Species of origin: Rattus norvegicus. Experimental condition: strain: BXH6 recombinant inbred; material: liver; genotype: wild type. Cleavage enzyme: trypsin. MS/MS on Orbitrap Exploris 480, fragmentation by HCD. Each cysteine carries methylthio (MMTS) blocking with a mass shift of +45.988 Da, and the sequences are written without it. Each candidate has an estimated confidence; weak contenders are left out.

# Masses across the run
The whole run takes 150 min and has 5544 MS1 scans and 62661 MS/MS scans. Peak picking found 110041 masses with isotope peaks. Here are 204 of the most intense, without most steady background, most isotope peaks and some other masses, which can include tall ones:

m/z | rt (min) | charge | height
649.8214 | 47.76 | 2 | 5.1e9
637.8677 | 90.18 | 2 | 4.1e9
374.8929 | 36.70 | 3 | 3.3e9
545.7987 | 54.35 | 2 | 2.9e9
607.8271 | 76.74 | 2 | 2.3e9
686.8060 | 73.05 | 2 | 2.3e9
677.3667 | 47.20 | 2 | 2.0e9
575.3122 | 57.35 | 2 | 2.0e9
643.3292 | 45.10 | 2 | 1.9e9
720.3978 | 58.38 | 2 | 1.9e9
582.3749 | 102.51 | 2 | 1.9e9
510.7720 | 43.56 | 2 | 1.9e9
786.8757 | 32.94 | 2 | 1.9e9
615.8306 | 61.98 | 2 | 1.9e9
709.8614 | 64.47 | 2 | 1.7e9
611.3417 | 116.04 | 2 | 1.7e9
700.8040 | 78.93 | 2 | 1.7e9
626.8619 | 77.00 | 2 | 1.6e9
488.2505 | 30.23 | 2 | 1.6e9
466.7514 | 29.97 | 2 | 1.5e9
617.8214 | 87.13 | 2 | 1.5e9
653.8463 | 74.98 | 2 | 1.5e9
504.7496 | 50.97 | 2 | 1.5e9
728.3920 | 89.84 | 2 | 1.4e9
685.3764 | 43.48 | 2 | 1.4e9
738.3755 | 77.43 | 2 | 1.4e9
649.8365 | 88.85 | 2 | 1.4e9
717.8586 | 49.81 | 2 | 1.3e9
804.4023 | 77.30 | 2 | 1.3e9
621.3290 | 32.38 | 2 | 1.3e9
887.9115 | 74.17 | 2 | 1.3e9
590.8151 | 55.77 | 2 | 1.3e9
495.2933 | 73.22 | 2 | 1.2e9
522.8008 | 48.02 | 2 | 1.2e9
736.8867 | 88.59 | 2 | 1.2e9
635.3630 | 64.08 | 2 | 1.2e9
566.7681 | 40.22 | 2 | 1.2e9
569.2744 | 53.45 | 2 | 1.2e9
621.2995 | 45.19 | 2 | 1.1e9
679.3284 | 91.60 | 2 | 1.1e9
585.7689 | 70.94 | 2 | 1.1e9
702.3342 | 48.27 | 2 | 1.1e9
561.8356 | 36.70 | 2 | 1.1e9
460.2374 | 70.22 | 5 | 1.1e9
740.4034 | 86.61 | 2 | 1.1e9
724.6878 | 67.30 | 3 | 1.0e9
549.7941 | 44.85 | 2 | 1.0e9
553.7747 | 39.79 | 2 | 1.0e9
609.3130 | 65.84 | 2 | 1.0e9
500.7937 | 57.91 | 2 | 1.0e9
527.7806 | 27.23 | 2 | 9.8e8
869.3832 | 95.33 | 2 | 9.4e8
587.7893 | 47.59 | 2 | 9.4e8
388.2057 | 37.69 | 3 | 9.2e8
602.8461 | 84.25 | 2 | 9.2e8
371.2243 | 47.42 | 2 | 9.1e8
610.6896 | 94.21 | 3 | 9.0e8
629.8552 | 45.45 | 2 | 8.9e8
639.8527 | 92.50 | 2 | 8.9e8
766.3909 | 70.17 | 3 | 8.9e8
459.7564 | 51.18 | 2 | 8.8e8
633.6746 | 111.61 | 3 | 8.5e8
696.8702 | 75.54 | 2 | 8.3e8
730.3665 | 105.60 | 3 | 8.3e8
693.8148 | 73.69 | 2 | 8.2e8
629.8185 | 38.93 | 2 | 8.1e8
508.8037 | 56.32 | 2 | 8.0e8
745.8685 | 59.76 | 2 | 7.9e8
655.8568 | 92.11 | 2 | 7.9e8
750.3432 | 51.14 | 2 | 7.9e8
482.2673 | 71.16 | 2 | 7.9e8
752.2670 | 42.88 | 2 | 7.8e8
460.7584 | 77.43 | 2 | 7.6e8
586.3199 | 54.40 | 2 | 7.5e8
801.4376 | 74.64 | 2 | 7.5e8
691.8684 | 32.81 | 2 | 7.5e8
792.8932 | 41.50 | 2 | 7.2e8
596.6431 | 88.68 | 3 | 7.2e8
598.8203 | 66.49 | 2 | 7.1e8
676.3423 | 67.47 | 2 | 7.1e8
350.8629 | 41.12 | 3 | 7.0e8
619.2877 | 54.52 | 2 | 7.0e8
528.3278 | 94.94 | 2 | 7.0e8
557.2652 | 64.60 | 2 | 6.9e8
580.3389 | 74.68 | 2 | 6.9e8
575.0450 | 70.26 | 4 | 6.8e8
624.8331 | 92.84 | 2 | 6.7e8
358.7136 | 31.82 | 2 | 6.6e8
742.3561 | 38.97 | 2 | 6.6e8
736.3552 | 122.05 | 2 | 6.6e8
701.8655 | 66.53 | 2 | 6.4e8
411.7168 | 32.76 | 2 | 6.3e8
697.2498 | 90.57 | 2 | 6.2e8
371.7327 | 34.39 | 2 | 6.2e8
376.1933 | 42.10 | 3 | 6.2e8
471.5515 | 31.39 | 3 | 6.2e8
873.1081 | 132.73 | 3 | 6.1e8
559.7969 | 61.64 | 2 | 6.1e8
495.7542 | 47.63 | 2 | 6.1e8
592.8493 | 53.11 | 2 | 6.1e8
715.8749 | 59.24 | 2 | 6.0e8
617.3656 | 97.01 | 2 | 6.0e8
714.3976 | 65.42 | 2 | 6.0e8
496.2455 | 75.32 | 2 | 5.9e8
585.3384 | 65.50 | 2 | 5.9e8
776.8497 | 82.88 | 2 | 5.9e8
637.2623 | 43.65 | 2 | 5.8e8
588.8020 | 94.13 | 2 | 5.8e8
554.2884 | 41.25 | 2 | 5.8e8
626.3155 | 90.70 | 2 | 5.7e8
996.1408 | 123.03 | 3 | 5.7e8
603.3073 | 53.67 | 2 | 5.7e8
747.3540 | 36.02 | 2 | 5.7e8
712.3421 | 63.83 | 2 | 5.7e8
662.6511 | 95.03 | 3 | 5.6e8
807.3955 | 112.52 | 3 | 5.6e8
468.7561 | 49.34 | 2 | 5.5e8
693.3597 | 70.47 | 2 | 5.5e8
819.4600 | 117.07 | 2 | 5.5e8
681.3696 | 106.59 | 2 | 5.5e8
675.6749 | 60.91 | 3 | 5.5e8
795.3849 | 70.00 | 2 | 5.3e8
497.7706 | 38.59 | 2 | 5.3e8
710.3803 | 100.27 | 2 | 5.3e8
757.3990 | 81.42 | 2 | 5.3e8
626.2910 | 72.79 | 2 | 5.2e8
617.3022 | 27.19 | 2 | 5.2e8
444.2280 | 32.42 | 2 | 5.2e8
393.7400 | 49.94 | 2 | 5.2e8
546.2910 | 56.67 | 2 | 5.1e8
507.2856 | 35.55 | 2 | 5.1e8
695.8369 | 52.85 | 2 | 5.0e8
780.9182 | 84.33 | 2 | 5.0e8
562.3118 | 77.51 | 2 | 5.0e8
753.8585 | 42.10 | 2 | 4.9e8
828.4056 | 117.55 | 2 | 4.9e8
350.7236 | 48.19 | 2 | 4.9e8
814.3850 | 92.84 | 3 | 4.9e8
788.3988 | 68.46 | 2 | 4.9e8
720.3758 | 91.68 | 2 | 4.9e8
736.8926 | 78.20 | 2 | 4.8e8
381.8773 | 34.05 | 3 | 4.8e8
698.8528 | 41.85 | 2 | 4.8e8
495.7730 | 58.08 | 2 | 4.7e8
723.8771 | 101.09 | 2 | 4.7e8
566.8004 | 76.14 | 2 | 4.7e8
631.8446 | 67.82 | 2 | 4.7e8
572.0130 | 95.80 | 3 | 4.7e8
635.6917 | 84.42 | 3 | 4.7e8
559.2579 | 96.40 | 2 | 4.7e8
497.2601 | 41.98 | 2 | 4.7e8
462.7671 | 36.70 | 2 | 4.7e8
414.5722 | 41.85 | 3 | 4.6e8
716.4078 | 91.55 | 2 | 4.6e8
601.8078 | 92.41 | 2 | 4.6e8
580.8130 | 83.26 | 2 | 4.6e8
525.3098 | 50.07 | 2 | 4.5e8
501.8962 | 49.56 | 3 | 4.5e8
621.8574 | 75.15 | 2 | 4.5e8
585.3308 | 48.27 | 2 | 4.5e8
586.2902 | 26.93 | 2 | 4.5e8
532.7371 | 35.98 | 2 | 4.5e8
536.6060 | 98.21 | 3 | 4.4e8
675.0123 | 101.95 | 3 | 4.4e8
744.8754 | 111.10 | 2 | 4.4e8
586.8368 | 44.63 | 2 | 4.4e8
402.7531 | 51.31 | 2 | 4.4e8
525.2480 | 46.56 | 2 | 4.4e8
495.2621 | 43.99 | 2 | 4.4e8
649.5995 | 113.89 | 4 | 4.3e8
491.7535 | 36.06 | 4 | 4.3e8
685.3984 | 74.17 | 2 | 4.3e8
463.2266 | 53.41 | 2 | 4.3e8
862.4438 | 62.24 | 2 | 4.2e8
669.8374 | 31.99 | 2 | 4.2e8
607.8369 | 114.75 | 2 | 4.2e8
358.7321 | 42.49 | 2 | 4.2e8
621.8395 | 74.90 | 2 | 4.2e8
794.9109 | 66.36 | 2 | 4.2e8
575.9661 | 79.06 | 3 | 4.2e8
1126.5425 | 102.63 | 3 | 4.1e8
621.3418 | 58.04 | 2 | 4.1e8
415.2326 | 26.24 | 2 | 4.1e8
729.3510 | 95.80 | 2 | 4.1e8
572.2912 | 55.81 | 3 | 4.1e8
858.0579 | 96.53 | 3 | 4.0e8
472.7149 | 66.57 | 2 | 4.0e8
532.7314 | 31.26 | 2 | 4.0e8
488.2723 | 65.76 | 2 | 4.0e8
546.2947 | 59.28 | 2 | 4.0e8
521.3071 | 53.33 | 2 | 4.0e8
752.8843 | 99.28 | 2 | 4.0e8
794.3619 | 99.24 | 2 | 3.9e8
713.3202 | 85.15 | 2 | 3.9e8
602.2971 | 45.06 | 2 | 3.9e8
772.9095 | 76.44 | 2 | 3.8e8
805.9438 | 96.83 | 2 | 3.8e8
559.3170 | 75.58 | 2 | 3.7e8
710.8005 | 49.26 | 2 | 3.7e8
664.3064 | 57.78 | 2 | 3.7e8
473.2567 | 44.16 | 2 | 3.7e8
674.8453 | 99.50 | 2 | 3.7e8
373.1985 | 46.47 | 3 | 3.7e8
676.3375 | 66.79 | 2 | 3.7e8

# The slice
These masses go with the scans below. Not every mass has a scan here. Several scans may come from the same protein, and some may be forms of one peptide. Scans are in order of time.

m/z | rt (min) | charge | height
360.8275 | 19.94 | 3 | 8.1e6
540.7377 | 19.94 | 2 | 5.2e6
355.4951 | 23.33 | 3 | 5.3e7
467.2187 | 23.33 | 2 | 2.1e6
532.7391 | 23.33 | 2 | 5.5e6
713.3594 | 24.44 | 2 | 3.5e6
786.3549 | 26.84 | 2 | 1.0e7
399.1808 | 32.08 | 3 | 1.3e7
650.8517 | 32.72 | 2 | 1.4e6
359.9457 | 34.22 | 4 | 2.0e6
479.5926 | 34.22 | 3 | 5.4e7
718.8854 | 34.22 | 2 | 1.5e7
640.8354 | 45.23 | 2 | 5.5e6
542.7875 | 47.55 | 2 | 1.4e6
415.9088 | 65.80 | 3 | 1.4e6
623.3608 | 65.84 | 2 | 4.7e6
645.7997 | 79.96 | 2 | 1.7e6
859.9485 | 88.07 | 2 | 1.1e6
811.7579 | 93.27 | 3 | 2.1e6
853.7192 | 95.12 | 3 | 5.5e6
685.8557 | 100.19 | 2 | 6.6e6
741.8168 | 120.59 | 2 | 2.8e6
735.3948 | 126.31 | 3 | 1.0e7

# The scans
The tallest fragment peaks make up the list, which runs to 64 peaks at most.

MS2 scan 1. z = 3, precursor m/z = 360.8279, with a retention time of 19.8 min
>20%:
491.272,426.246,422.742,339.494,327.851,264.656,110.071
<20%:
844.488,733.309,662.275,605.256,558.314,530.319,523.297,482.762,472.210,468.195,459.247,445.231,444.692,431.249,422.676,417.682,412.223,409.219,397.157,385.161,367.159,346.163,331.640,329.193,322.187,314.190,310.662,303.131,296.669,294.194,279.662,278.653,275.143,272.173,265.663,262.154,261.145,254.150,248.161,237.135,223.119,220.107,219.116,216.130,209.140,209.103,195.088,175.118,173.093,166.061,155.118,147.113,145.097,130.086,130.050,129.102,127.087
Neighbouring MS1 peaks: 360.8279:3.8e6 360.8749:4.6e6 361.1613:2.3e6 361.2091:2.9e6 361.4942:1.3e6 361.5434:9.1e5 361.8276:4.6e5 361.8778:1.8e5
Proposed peptide: M[Oxidation]VTAGHACTK (confident, 99%)
Protein: a variant or close relative of Fructose-bisphosphate aldolase B (Aldob, P00884)
Peak identities: imm H = 110.071, y1-H2O = 129.102, y1-NH3 = 130.086, y1 = 147.113, a2 = 219.116, y2 = 248.161, y5++ = 303.131, y6++ = 331.640, parent-CH4SO+++ = 339.494, y7++ = 367.159, y3 = 397.157, y8++ = 417.682, y4 = 468.195, y5 = 605.256, y6 = 662.275, y7 = 733.309

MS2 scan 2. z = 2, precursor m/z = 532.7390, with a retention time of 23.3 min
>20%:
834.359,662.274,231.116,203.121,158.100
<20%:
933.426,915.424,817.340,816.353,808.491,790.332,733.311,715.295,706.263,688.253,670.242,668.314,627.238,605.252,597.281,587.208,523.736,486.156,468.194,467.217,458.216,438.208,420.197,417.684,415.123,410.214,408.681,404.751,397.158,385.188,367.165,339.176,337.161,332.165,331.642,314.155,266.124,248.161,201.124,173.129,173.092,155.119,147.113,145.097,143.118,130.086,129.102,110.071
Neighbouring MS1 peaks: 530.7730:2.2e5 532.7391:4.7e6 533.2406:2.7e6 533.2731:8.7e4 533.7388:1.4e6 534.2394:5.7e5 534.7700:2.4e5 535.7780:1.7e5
Compared with scan 1, this peptide measures about 16.00 Da lighter. Shared peaks include scan 1's y2, y3, y4, y5, y6, y6++, y7 and y8++.
Proposed peptide: MVTAGHACTK (confident, 99%)
Protein: a variant or close relative of Fructose-bisphosphate aldolase B (Aldob, P00884)
Peak identities: imm H = 110.071, y1-H2O = 129.102, y1-NH3 = 130.086, int(TA-CO) = 145.097, y1 = 147.113, int(TA) = 173.092, int(VT-CO) = 173.129, int(VT) = 201.124, a2 = 203.121, b2 = 231.116, y2 = 248.161, int(AGH) = 266.124, b3-H2O = 314.155, y6++ = 331.642, b3 = 332.165, int(AGHA) = 337.161, b4-H2O = 385.188, y3 = 397.158, y8-H2O++ = 408.681, int(GHAC) = 415.123, y8++ = 417.684, y9-H2O++ = 458.216, y9++ = 467.217, y4 = 468.194, parent-H2O++ = 523.736, b6 = 597.281, y5 = 605.252, y6 = 662.274, b7 = 668.314, y7-H2O = 715.295, y7 = 733.311, y8-H2O = 816.353, y8-NH3 = 817.340, y8 = 834.359, y9-H2O = 915.424, y9 = 933.426

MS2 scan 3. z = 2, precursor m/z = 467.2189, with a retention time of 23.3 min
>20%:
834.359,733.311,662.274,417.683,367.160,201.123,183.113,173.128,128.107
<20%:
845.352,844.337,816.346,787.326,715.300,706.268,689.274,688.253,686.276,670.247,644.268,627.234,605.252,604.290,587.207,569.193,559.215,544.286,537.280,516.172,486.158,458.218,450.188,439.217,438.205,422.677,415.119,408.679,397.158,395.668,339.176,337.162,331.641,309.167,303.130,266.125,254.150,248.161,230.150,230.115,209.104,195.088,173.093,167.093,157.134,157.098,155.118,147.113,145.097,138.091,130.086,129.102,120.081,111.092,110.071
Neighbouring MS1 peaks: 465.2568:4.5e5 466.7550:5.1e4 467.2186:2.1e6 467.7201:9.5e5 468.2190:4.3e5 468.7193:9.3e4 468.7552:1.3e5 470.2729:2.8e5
Compared with scan 2, this peptide measures about 131.04 Da lighter. Recurring here: scan 2's y2, y3, y5, y6, y6++, y7, y8 and y8++. Moved by the same mass: that scan's b3 to 201.123 (b2 here), b7 to 537.280 (b6 here).
Proposed peptide: VTAGHACTK (confident, 99%)
Protein: a variant or close relative of Fructose-bisphosphate aldolase B (Aldob, P00884)
Peak identities: imm H = 110.071, y1-H2O = 129.102, y1-NH3 = 130.086, int(TA-CO) = 145.097, y1 = 147.113, int(GH-CO) = 167.093, int(TA) = 173.093, a2 = 173.128, b2-H2O = 183.113, int(GH) = 195.088, b2 = 201.123, int(HA) = 209.104, int(TAG) = 230.115, y2-H2O = 230.150, y2 = 248.161, b3-H2O = 254.150, int(AGH) = 266.125, y5++ = 303.130, y6++ = 331.641, int(AGHA) = 337.162, y7++ = 367.160, y3 = 397.158, y8-H2O++ = 408.679, int(GHAC) = 415.119, y8++ = 417.683, y4-H2O = 450.188, b6 = 537.280, y5 = 605.252, y6-H2O = 644.268, y6 = 662.274, b7 = 686.276, y7-H2O = 715.300, y7 = 733.311, b8 = 787.326, y8-H2O = 816.346, y8 = 834.359

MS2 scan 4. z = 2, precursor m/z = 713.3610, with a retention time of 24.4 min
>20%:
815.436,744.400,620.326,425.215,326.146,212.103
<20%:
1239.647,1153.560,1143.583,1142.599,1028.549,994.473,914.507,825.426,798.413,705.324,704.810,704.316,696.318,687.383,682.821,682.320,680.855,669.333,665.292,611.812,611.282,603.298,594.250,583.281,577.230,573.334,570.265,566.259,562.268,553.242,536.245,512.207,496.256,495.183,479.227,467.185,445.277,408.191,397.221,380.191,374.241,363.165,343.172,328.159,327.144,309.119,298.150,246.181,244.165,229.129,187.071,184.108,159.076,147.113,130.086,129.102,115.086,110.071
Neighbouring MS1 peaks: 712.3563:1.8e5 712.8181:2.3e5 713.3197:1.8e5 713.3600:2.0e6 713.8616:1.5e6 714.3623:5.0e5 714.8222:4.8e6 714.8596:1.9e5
Proposed peptide: GEPNNVAGNQAQVK (confident, 99%)
Protein: Peptidyl-prolyl cis-trans isomerase FKBP4 (Fkbp4, Q9QVC8)
Peak identities: y1-H2O = 129.102, y1-NH3 = 130.086, y1 = 147.113, a2 = 159.076, int(PN-CO) = 184.108, b2 = 187.071, int(PN) = 212.103, y2 = 246.181, int(PNN) = 326.146, int(NNV) = 328.159, y3 = 374.241, int(PNNV) = 425.215, y4 = 445.277, b5-NH3 = 495.183, b5 = 512.207, y5 = 573.334, a6 = 583.281, b6-NH3 = 594.250, b6 = 611.282, y12-NH3++ = 611.812, y12++ = 620.326, b7-NH3 = 665.292, b7 = 682.320, y6 = 687.383, y7 = 744.400, y8-NH3 = 798.413, y8 = 815.436, y9 = 914.507, y10 = 1028.549, y11 = 1142.599, y12 = 1239.647

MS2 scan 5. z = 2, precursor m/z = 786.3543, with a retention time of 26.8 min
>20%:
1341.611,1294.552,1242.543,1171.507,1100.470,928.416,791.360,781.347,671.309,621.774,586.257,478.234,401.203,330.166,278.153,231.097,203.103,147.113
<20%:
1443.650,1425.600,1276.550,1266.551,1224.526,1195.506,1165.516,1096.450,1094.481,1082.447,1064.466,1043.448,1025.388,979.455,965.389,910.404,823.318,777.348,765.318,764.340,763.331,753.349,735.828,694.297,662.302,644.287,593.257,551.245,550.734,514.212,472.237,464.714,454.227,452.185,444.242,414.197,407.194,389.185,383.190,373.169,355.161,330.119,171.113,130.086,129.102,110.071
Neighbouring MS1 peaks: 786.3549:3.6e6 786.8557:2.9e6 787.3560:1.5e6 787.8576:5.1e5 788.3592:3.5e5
Proposed peptide: TEVAAGDHPTDAEMK (confident, 99%)
Protein: Peptidyl-prolyl cis-trans isomerase FKBP4 (Fkbp4, Q9QVC8)
Peak identities: imm H = 110.071, y1-H2O = 129.102, y1-NH3 = 130.086, y1 = 147.113, int(VA) = 171.113, a2 = 203.103, b2 = 231.097, y2 = 278.153, b3 = 330.166, b4-H2O = 383.190, y3-H2O = 389.185, b4 = 401.203, y3 = 407.194, a5 = 444.242, b5-H2O = 454.227, y8++ = 464.714, b5 = 472.237, y4 = 478.234, int(PTDAE) = 514.212, y10++ = 550.734, y11++ = 586.257, y5 = 593.257, y12++ = 621.774, b7 = 644.287, y13-H2O++ = 662.302, y13++ = 671.309, y14++ = 735.828, a8 = 753.349, b8-H2O = 763.331, parent-H2O++ = 777.348, b8 = 781.347, y7 = 791.360, y8-H2O = 910.404, y8 = 928.416, b10 = 979.455, y9 = 1043.448, y10-H2O = 1082.447, b11 = 1094.481, y10 = 1100.470, b12 = 1165.516, y11 = 1171.507, y12-H2O = 1224.526, y12 = 1242.543, b13-H2O = 1276.550, b13 = 1294.552, y13 = 1341.611, b14 = 1425.600

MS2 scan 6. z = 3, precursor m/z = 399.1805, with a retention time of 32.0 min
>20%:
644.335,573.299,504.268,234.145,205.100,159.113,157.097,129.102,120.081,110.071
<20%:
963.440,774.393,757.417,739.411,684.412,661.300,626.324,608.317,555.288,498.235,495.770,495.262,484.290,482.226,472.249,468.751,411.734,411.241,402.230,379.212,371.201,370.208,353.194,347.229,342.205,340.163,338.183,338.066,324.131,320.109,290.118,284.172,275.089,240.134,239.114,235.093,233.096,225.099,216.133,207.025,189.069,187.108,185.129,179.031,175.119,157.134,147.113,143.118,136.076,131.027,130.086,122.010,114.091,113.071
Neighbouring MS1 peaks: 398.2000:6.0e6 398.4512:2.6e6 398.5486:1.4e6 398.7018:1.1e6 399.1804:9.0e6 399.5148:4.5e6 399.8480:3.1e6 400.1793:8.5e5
Proposed peptide: TMGCLATTHSK (confident, 99%)
Protein: 4-aminobutyrate aminotransferase, mitochondrial (Abat, P50554)
Peak identities: imm H = 110.071, y1-H2O = 129.102, y1-NH3 = 130.086, y1 = 147.113, int(LA-CO) = 157.134, int(GC-CO) = 179.031, int(LA) = 185.129, int(MG) = 189.069, a2 = 205.100, int(GC) = 207.025, y2-H2O = 216.133, int(HS) = 225.099, b2 = 233.096, y2 = 234.145, int(TH) = 239.114, b3 = 290.118, int(GCL) = 320.109, int(MGC) = 338.066, int(TTH) = 340.163, y3-H2O = 353.194, y7-H2O++ = 370.208, y3 = 371.201, y7++ = 379.212, y4 = 472.249, y9++ = 482.226, y5-H2O = 555.288, y5 = 573.299, y6-H2O = 626.324, y6 = 644.335, y7-H2O = 739.411, y7 = 757.417, y9 = 963.440

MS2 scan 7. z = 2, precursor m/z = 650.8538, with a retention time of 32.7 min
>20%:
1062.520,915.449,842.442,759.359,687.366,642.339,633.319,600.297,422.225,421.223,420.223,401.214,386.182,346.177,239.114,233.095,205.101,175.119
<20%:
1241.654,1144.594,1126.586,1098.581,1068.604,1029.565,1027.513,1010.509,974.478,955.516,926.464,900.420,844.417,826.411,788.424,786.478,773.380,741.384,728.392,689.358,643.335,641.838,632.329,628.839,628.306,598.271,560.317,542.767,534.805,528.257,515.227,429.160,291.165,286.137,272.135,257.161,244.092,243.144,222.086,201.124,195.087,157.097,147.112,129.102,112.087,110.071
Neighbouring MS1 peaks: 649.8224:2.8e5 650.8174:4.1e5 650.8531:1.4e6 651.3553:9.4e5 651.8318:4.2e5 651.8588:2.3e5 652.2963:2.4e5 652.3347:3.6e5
Proposed peptide: RDNELIGQTVR (confident, 99%)
Protein: Transcription elongation factor SPT5 (Supt5h, A0A8I5ZR84)
Peak identities: imm R-NH3 = 112.087, y1 = 175.119, y2-NH3 = 257.161, b2 = 272.135, b3 = 386.182, b4 = 515.227, y5 = 560.317, b5 = 628.306, parent-H2O++ = 641.838, parent-NH3++ = 642.339, b6 = 741.384, y7 = 786.478, b8 = 926.464, b9 = 1027.513, y9 = 1029.565, b10 = 1126.586, y10 = 1144.594
Probable co-eluting peptide: THFAASVADPER (2+, m/z 650.82): b2 = 239.114, y3 = 401.214, b5 = 528.257, y7 = 773.380, y8 = 844.417, b9 = 900.420, y9 = 915.449, y10 = 1062.520

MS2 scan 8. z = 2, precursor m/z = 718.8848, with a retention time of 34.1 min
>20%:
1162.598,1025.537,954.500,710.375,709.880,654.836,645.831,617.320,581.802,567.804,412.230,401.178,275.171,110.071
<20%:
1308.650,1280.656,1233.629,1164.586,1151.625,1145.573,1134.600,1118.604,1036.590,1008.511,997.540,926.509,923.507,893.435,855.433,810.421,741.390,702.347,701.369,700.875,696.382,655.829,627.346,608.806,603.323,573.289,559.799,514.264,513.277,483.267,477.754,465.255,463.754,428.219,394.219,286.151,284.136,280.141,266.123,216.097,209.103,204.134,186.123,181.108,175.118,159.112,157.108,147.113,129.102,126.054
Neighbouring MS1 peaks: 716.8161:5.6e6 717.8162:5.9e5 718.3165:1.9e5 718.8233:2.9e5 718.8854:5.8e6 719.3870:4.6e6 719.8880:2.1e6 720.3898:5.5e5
Proposed peptide: REDLLNNVAHAGK (confident, 99%)
Protein: 4-aminobutyrate aminotransferase, mitochondrial (Abat, P50554)
Peak identities: imm H = 110.071, y1-H2O = 129.102, y1 = 147.113, int(AH-CO) = 181.108, y2-H2O = 186.123, y2 = 204.134, int(AH) = 209.103, int(HAG) = 266.123, y3 = 275.171, int(AHA) = 280.141, b2 = 286.151, y4-H2O = 394.219, b3 = 401.178, y4 = 412.230, b7++ = 428.219, b8++ = 477.754, y5 = 483.267, b9++ = 513.277, b4 = 514.264, y11-NH3++ = 567.804, b10-NH3++ = 573.289, b10++ = 581.802, b11-NH3++ = 608.806, b11++ = 617.320, b5 = 627.346, b12++ = 645.831, y7 = 696.382, parent-H2O++ = 709.880, parent-NH3++ = 710.375, b6 = 741.390, y8 = 810.421, b7 = 855.433, y9 = 923.507, a8 = 926.509, b8 = 954.500, a9 = 997.540, b9-NH3 = 1008.511, b9 = 1025.537, y10 = 1036.590, y11-NH3 = 1134.600, b10-NH3 = 1145.573, y11 = 1151.625, b10 = 1162.598, b11 = 1233.629, y12 = 1280.656

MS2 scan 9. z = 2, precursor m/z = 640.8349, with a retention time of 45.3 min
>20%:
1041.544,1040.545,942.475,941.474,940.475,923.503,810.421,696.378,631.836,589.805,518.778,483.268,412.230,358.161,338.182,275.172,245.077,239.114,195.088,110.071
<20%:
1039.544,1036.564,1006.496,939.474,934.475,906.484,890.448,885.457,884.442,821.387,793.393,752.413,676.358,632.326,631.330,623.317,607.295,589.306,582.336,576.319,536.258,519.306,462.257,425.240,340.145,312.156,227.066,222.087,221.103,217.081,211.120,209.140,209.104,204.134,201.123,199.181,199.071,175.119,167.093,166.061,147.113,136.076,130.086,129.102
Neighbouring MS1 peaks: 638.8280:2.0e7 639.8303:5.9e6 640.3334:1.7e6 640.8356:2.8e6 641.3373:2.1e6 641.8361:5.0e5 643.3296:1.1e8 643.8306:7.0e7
Relative to scan 8, this peptide measures about 156.10 Da lighter. Shared peaks include that scan's y1, y2, y3, y4, y5, y7, y8 and y9. Moved by the same mass: that scan's b3 to 245.077 (b2 here), b4 to 358.161 (b3 here), b10 to 1006.496 (b9 here).
Proposed peptide: EDLLNNVAHAGK (confident, 99%)
Protein: 4-aminobutyrate aminotransferase, mitochondrial (Abat, P50554)
Peak identities: imm H = 110.071, y1-H2O = 129.102, y1-NH3 = 130.086, y1 = 147.113, y2 = 204.134, int(AH) = 209.104, a2 = 217.081, b2-H2O = 227.066, b2 = 245.077, y3 = 275.172, b3 = 358.161, y4 = 412.230, y9++ = 462.257, y5 = 483.268, y6 = 582.336, parent-NH3++ = 632.326, y7 = 696.378, y8-NH3 = 793.393, y8 = 810.421, y9-NH3 = 906.484, y9 = 923.503, b9 = 1006.496

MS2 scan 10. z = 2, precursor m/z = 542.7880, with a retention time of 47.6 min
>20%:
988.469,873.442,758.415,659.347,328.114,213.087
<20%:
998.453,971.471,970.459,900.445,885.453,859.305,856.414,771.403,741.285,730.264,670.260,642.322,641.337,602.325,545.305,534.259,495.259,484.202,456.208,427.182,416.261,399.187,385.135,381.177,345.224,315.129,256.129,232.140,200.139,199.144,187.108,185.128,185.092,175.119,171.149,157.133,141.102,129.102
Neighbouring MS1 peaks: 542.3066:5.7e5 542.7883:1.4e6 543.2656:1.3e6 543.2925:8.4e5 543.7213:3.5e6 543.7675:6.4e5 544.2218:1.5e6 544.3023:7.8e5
Proposed peptide: IAEYLYANK (fairly confident, 90%)
Protein: Malic enzyme (Me2, A0A0G2K502)
Peak identities: y1-H2O = 129.102, a2 = 157.133, b2 = 185.128, y4 = 495.259, y6 = 771.403, y7 = 900.445

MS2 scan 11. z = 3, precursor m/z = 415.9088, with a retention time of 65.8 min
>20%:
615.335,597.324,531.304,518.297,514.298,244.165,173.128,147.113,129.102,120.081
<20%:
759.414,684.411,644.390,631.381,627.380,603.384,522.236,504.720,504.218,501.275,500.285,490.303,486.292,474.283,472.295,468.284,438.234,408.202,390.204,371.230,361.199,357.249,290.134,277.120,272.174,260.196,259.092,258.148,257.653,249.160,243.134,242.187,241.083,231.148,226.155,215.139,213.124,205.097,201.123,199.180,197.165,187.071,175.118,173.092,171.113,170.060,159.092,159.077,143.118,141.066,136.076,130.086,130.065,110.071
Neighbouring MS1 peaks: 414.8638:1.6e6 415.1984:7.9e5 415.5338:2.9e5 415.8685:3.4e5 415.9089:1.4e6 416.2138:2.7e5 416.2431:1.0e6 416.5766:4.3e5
Proposed peptide: KIEFIEELPK (confident, 99%)
Protein: Acyl-coenzyme A synthetase ACSM3, mitochondrial (Acsm3, Q6SKG1)
Peak identities: imm F = 120.081, y1-H2O = 129.102, y1-NH3 = 130.086, y1 = 147.113, int(IE-CO) = 215.139, y2-H2O = 226.155, int(EE-H2O) = 241.083, b2 = 242.187, int(IE) = 243.134, y2 = 244.165, int(EE) = 259.092, int(EF) = 277.120, y3 = 357.249, b3 = 371.230, int(IEF) = 390.204, y4-H2O = 468.284, y4 = 486.292, a4 = 490.303, b4-H2O = 500.285, b4-NH3 = 501.275, b4 = 518.297, y5-H2O = 597.324, a5 = 603.384, y5 = 615.335, b5 = 631.381

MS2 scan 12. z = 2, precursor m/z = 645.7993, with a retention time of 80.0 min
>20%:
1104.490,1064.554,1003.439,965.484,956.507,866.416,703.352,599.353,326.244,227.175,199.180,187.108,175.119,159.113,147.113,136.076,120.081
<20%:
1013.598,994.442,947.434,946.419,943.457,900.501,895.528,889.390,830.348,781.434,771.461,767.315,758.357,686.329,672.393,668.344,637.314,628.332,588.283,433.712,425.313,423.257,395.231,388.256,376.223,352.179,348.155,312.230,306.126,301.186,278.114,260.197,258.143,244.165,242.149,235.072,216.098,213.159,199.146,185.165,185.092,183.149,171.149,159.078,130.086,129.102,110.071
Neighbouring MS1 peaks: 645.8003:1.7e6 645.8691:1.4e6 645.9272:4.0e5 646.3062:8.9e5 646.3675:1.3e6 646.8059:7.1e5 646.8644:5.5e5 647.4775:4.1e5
Proposed peptide: SVTGGMCSVYLK (confident, 99%)
Protein: Transcription elongation factor SPT5 (Supt5h, A0A8I5ZR84)
Peak identities: y1-H2O = 129.102, y1-NH3 = 130.086, imm Y = 136.076, y1 = 147.113, a2 = 159.113, b2 = 187.108, int(TGG) = 216.098, int(VTG) = 258.143, y2 = 260.197, int(VYL) = 376.223, y3 = 423.257, y6 = 758.357, y7 = 889.390, y8 = 946.419, y9 = 1003.439, y10 = 1104.490

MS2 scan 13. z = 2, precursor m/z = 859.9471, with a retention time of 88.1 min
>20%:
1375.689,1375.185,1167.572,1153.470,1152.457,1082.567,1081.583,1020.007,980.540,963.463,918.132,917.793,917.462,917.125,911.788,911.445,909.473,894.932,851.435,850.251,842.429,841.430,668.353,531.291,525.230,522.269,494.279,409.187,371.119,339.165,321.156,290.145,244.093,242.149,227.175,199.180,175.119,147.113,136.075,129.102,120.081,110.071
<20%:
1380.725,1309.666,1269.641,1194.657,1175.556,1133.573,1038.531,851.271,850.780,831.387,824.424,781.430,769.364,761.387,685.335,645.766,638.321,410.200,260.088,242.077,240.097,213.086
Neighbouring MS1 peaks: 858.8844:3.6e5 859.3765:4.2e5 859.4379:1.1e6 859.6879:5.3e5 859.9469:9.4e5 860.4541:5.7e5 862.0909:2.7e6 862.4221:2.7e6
Proposed peptide: [Gln->pyro-Glu]-QQVADLTAQLHELNR (confident, 99%)
Protein: Disheveled-associated activator of morphogenesis 1 (Daam1, A0A8I6GM04)
Peak identities: imm H = 110.071, y1 = 175.119, b2 = 240.097, b3-H2O = 321.156, b3 = 339.165, b4 = 410.200, b5 = 525.230, y4 = 531.291, b6 = 638.321, y5 = 668.353, y6 = 781.430, parent-NH3++ = 851.435, y7 = 909.473, y8 = 980.540, y9 = 1081.583, y10 = 1194.657, y11 = 1309.666, y12 = 1380.725

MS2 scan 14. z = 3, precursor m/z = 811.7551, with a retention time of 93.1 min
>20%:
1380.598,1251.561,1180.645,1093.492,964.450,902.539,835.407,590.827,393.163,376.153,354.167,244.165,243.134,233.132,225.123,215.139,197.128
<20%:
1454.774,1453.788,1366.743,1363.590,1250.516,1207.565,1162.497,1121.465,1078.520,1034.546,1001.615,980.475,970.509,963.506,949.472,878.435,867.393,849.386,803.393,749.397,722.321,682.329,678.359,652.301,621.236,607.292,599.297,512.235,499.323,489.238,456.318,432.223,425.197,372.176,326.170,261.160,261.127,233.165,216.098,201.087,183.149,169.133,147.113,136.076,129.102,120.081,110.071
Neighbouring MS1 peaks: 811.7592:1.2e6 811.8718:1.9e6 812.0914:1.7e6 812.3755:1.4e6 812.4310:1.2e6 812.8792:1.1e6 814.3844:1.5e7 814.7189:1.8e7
Proposed peptide: M[Oxidation]LDLYSQISSVPIGYNHPALAK (confident, 99%)
Protein: 4-aminobutyrate aminotransferase, mitochondrial (Abat, P50554)
Peak identities: imm H = 110.071, y1-H2O = 129.102, imm Y = 136.076, y1 = 147.113, b2-CH4SO = 197.128, a2 = 233.132, b2 = 261.127, b3 = 376.153, b4 = 489.238, y5 = 499.323, y11++ = 590.827, b5 = 652.301, int(PIGYNH) = 682.329, b7-CH4SO = 803.393, b7-H2O = 849.386, b7 = 867.393, y9 = 970.509, b8 = 980.475, y11 = 1180.645, y13 = 1366.743, y14 = 1453.788
Probable co-eluting peptide: ELEASEELDTICPK (2+, m/z 811.87): b2 = 243.134, y2 = 244.165, b3 = 372.176, y3 = 393.163, y5 = 607.292, y6 = 722.321, y7 = 835.407, y8 = 964.450, y9 = 1093.492, y11 = 1251.561, y12 = 1380.598

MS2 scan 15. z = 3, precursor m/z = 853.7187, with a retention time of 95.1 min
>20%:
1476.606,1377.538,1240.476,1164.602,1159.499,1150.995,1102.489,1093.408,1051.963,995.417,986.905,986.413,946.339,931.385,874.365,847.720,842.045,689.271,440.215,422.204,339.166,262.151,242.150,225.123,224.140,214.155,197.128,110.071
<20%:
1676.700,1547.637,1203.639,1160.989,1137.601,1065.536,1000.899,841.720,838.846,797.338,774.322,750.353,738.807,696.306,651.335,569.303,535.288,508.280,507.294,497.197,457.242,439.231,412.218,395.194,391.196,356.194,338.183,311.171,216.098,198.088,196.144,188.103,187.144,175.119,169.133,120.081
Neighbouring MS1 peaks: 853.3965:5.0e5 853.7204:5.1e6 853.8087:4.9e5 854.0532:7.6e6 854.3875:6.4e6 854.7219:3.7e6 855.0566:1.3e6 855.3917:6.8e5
Proposed peptide: QLNTIQNAEAVHFFCNYEESR (confident, 99%)
Protein: 4-aminobutyrate aminotransferase, mitochondrial (Abat, P50554)
Peak identities: imm H = 110.071, imm F = 120.081, y1 = 175.119, int(NT-CO) = 188.103, int(NT-H2O) = 198.088, a2 = 214.155, int(NT) = 216.098, b2-H2O = 224.140, b2-NH3 = 225.123, b2 = 242.150, y2 = 262.151, b3-H2O = 338.183, b3-NH3 = 339.166, b3 = 356.194, y3 = 391.196, b4-H2O = 439.231, b4-NH3 = 440.215, b4 = 457.242, b12-H2O++ = 651.335, y10++ = 689.271, y11++ = 738.807, y12++ = 774.322, y6 = 797.338, y13++ = 838.846, parent-H2O+++ = 847.720, y14++ = 874.365, y15++ = 931.385, y7 = 946.339, y16-H2O++ = 986.413, y16-NH3++ = 986.905, y16++ = 995.417, y17++ = 1051.963, b10-H2O = 1065.536, y8 = 1093.408, y18++ = 1102.489, y19-NH3++ = 1150.995, y19++ = 1159.499, b11-H2O = 1164.602, y9 = 1240.476, y10 = 1377.538, y11 = 1476.606, y12 = 1547.637, y13 = 1676.700

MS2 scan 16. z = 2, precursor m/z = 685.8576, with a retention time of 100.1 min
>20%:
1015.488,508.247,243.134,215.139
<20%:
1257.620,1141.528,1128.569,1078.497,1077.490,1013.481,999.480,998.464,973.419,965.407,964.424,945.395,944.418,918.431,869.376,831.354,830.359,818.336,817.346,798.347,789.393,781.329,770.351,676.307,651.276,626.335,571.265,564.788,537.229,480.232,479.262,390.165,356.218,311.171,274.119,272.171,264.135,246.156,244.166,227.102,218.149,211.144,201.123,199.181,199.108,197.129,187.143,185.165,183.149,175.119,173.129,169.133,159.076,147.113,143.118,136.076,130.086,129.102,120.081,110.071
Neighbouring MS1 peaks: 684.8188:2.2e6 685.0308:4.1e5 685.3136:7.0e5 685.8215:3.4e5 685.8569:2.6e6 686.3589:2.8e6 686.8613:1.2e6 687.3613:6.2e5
Proposed peptide: IEIPEYFNFAK (confident, 99%)
Protein: Acyl-coenzyme A synthetase ACSM3, mitochondrial (Acsm3, Q6SKG1)
Peak identities: imm F = 120.081, y1-H2O = 129.102, y1-NH3 = 130.086, imm Y = 136.076, y1 = 147.113, int(IP-CO) = 183.149, int(PE-CO) = 199.108, y2-NH3 = 201.123, int(IP) = 211.144, a2 = 215.139, y2 = 218.149, int(PE) = 227.102, b2 = 243.134, b3 = 356.218, int(PEY) = 390.165, y4 = 479.262, y8++ = 508.247, y9++ = 564.788, y5 = 626.335, int(PEYFN) = 651.276, y6 = 789.393, int(PEYFNF) = 798.347, y7 = 918.431, y8-NH3 = 998.464, y8 = 1015.488, y9 = 1128.569, y10 = 1257.620

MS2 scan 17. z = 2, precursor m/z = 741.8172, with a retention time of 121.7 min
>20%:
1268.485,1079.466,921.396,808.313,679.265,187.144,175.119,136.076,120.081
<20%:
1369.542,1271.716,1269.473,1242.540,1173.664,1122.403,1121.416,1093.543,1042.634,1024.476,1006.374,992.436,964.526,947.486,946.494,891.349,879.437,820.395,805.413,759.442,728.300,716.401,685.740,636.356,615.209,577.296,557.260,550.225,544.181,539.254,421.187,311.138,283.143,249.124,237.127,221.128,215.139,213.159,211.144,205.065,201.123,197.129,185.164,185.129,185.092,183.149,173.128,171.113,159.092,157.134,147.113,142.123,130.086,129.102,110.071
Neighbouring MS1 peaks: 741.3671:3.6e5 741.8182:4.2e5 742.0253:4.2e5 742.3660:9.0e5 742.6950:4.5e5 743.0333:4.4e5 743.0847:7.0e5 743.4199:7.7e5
Proposed peptide: ITFDDYIACCVK (fairly confident, 90%)
Protein: Sorcin (Sri, A0ABK0LNI2)
Peak identities: imm F = 120.081, y1-H2O = 129.102, y1-NH3 = 130.086, imm Y = 136.076, y1 = 147.113, a2 = 187.144, b2-H2O = 197.129, b2 = 215.139, y4 = 544.181, y5 = 615.209, y6 = 728.300, y7 = 891.349, y8 = 1006.374, y9 = 1121.416, y10 = 1268.485, y11 = 1369.542

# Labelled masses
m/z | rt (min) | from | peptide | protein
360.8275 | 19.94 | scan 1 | M[Oxidation]VTAGHACTK | a variant or close relative of Aldob
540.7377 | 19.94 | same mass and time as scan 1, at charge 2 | M[Oxidation]VTAGHACTK | a variant or close relative of Aldob
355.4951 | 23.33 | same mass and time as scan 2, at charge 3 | MVTAGHACTK | a variant or close relative of Aldob
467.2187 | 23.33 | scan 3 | VTAGHACTK | a variant or close relative of Aldob
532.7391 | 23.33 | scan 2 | MVTAGHACTK | a variant or close relative of Aldob
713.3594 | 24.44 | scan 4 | GEPNNVAGNQAQVK | Fkbp4
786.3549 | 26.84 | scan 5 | TEVAAGDHPTDAEMK | Fkbp4
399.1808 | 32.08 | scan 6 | TMGCLATTHSK | Abat
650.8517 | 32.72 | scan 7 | RDNELIGQTVR | Supt5h
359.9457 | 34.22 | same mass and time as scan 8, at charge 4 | REDLLNNVAHAGK | Abat
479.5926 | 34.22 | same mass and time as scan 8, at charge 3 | REDLLNNVAHAGK | Abat
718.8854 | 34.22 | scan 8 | REDLLNNVAHAGK | Abat
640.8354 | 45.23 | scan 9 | EDLLNNVAHAGK | Abat
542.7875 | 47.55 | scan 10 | IAEYLYANK | Me2
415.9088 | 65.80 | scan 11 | KIEFIEELPK | Acsm3
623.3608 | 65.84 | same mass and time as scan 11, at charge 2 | KIEFIEELPK | Acsm3
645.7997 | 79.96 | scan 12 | SVTGGMCSVYLK | Supt5h
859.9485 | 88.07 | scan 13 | [Gln->pyro-Glu]-QQVADLTAQLHELNR | Daam1
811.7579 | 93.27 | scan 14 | M[Oxidation]LDLYSQISSVPIGYNHPALAK | Abat
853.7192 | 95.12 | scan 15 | QLNTIQNAEAVHFFCNYEESR | Abat
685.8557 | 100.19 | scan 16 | IEIPEYFNFAK | Acsm3
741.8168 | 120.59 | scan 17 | ITFDDYIACCVK | Sri
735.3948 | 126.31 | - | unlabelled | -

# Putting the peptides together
- Scans 1, 2 and 3: 2 peptides of Fructose-bisphosphate aldolase B (Aldob, P00884) or of its close relatives.
- Scans 4 and 5: 2 peptides of Peptidyl-prolyl cis-trans isomerase FKBP4 (Fkbp4, Q9QVC8). These scans cover residues 427-455 of its 458 residues.
- Scans 6, 8, 9, 14 and 15: 5 peptides of 4-aminobutyrate aminotransferase, mitochondrial (Abat, P50554). These scans cover residues 61-81, 93-114, 221-231 and 401-413 of its 500 residues.
- Scans 7 and 12: 2 peptides of Transcription elongation factor SPT5 (Supt5h, A0A8I5ZR84). These scans cover residues 776-786 and 1081-1092 of its 1163 residues.
- Scans 11 and 16: 2 peptides of Acyl-coenzyme A synthetase ACSM3, mitochondrial (Acsm3, Q6SKG1). These scans cover residues 46-56 and 552-561 of its 580 residues.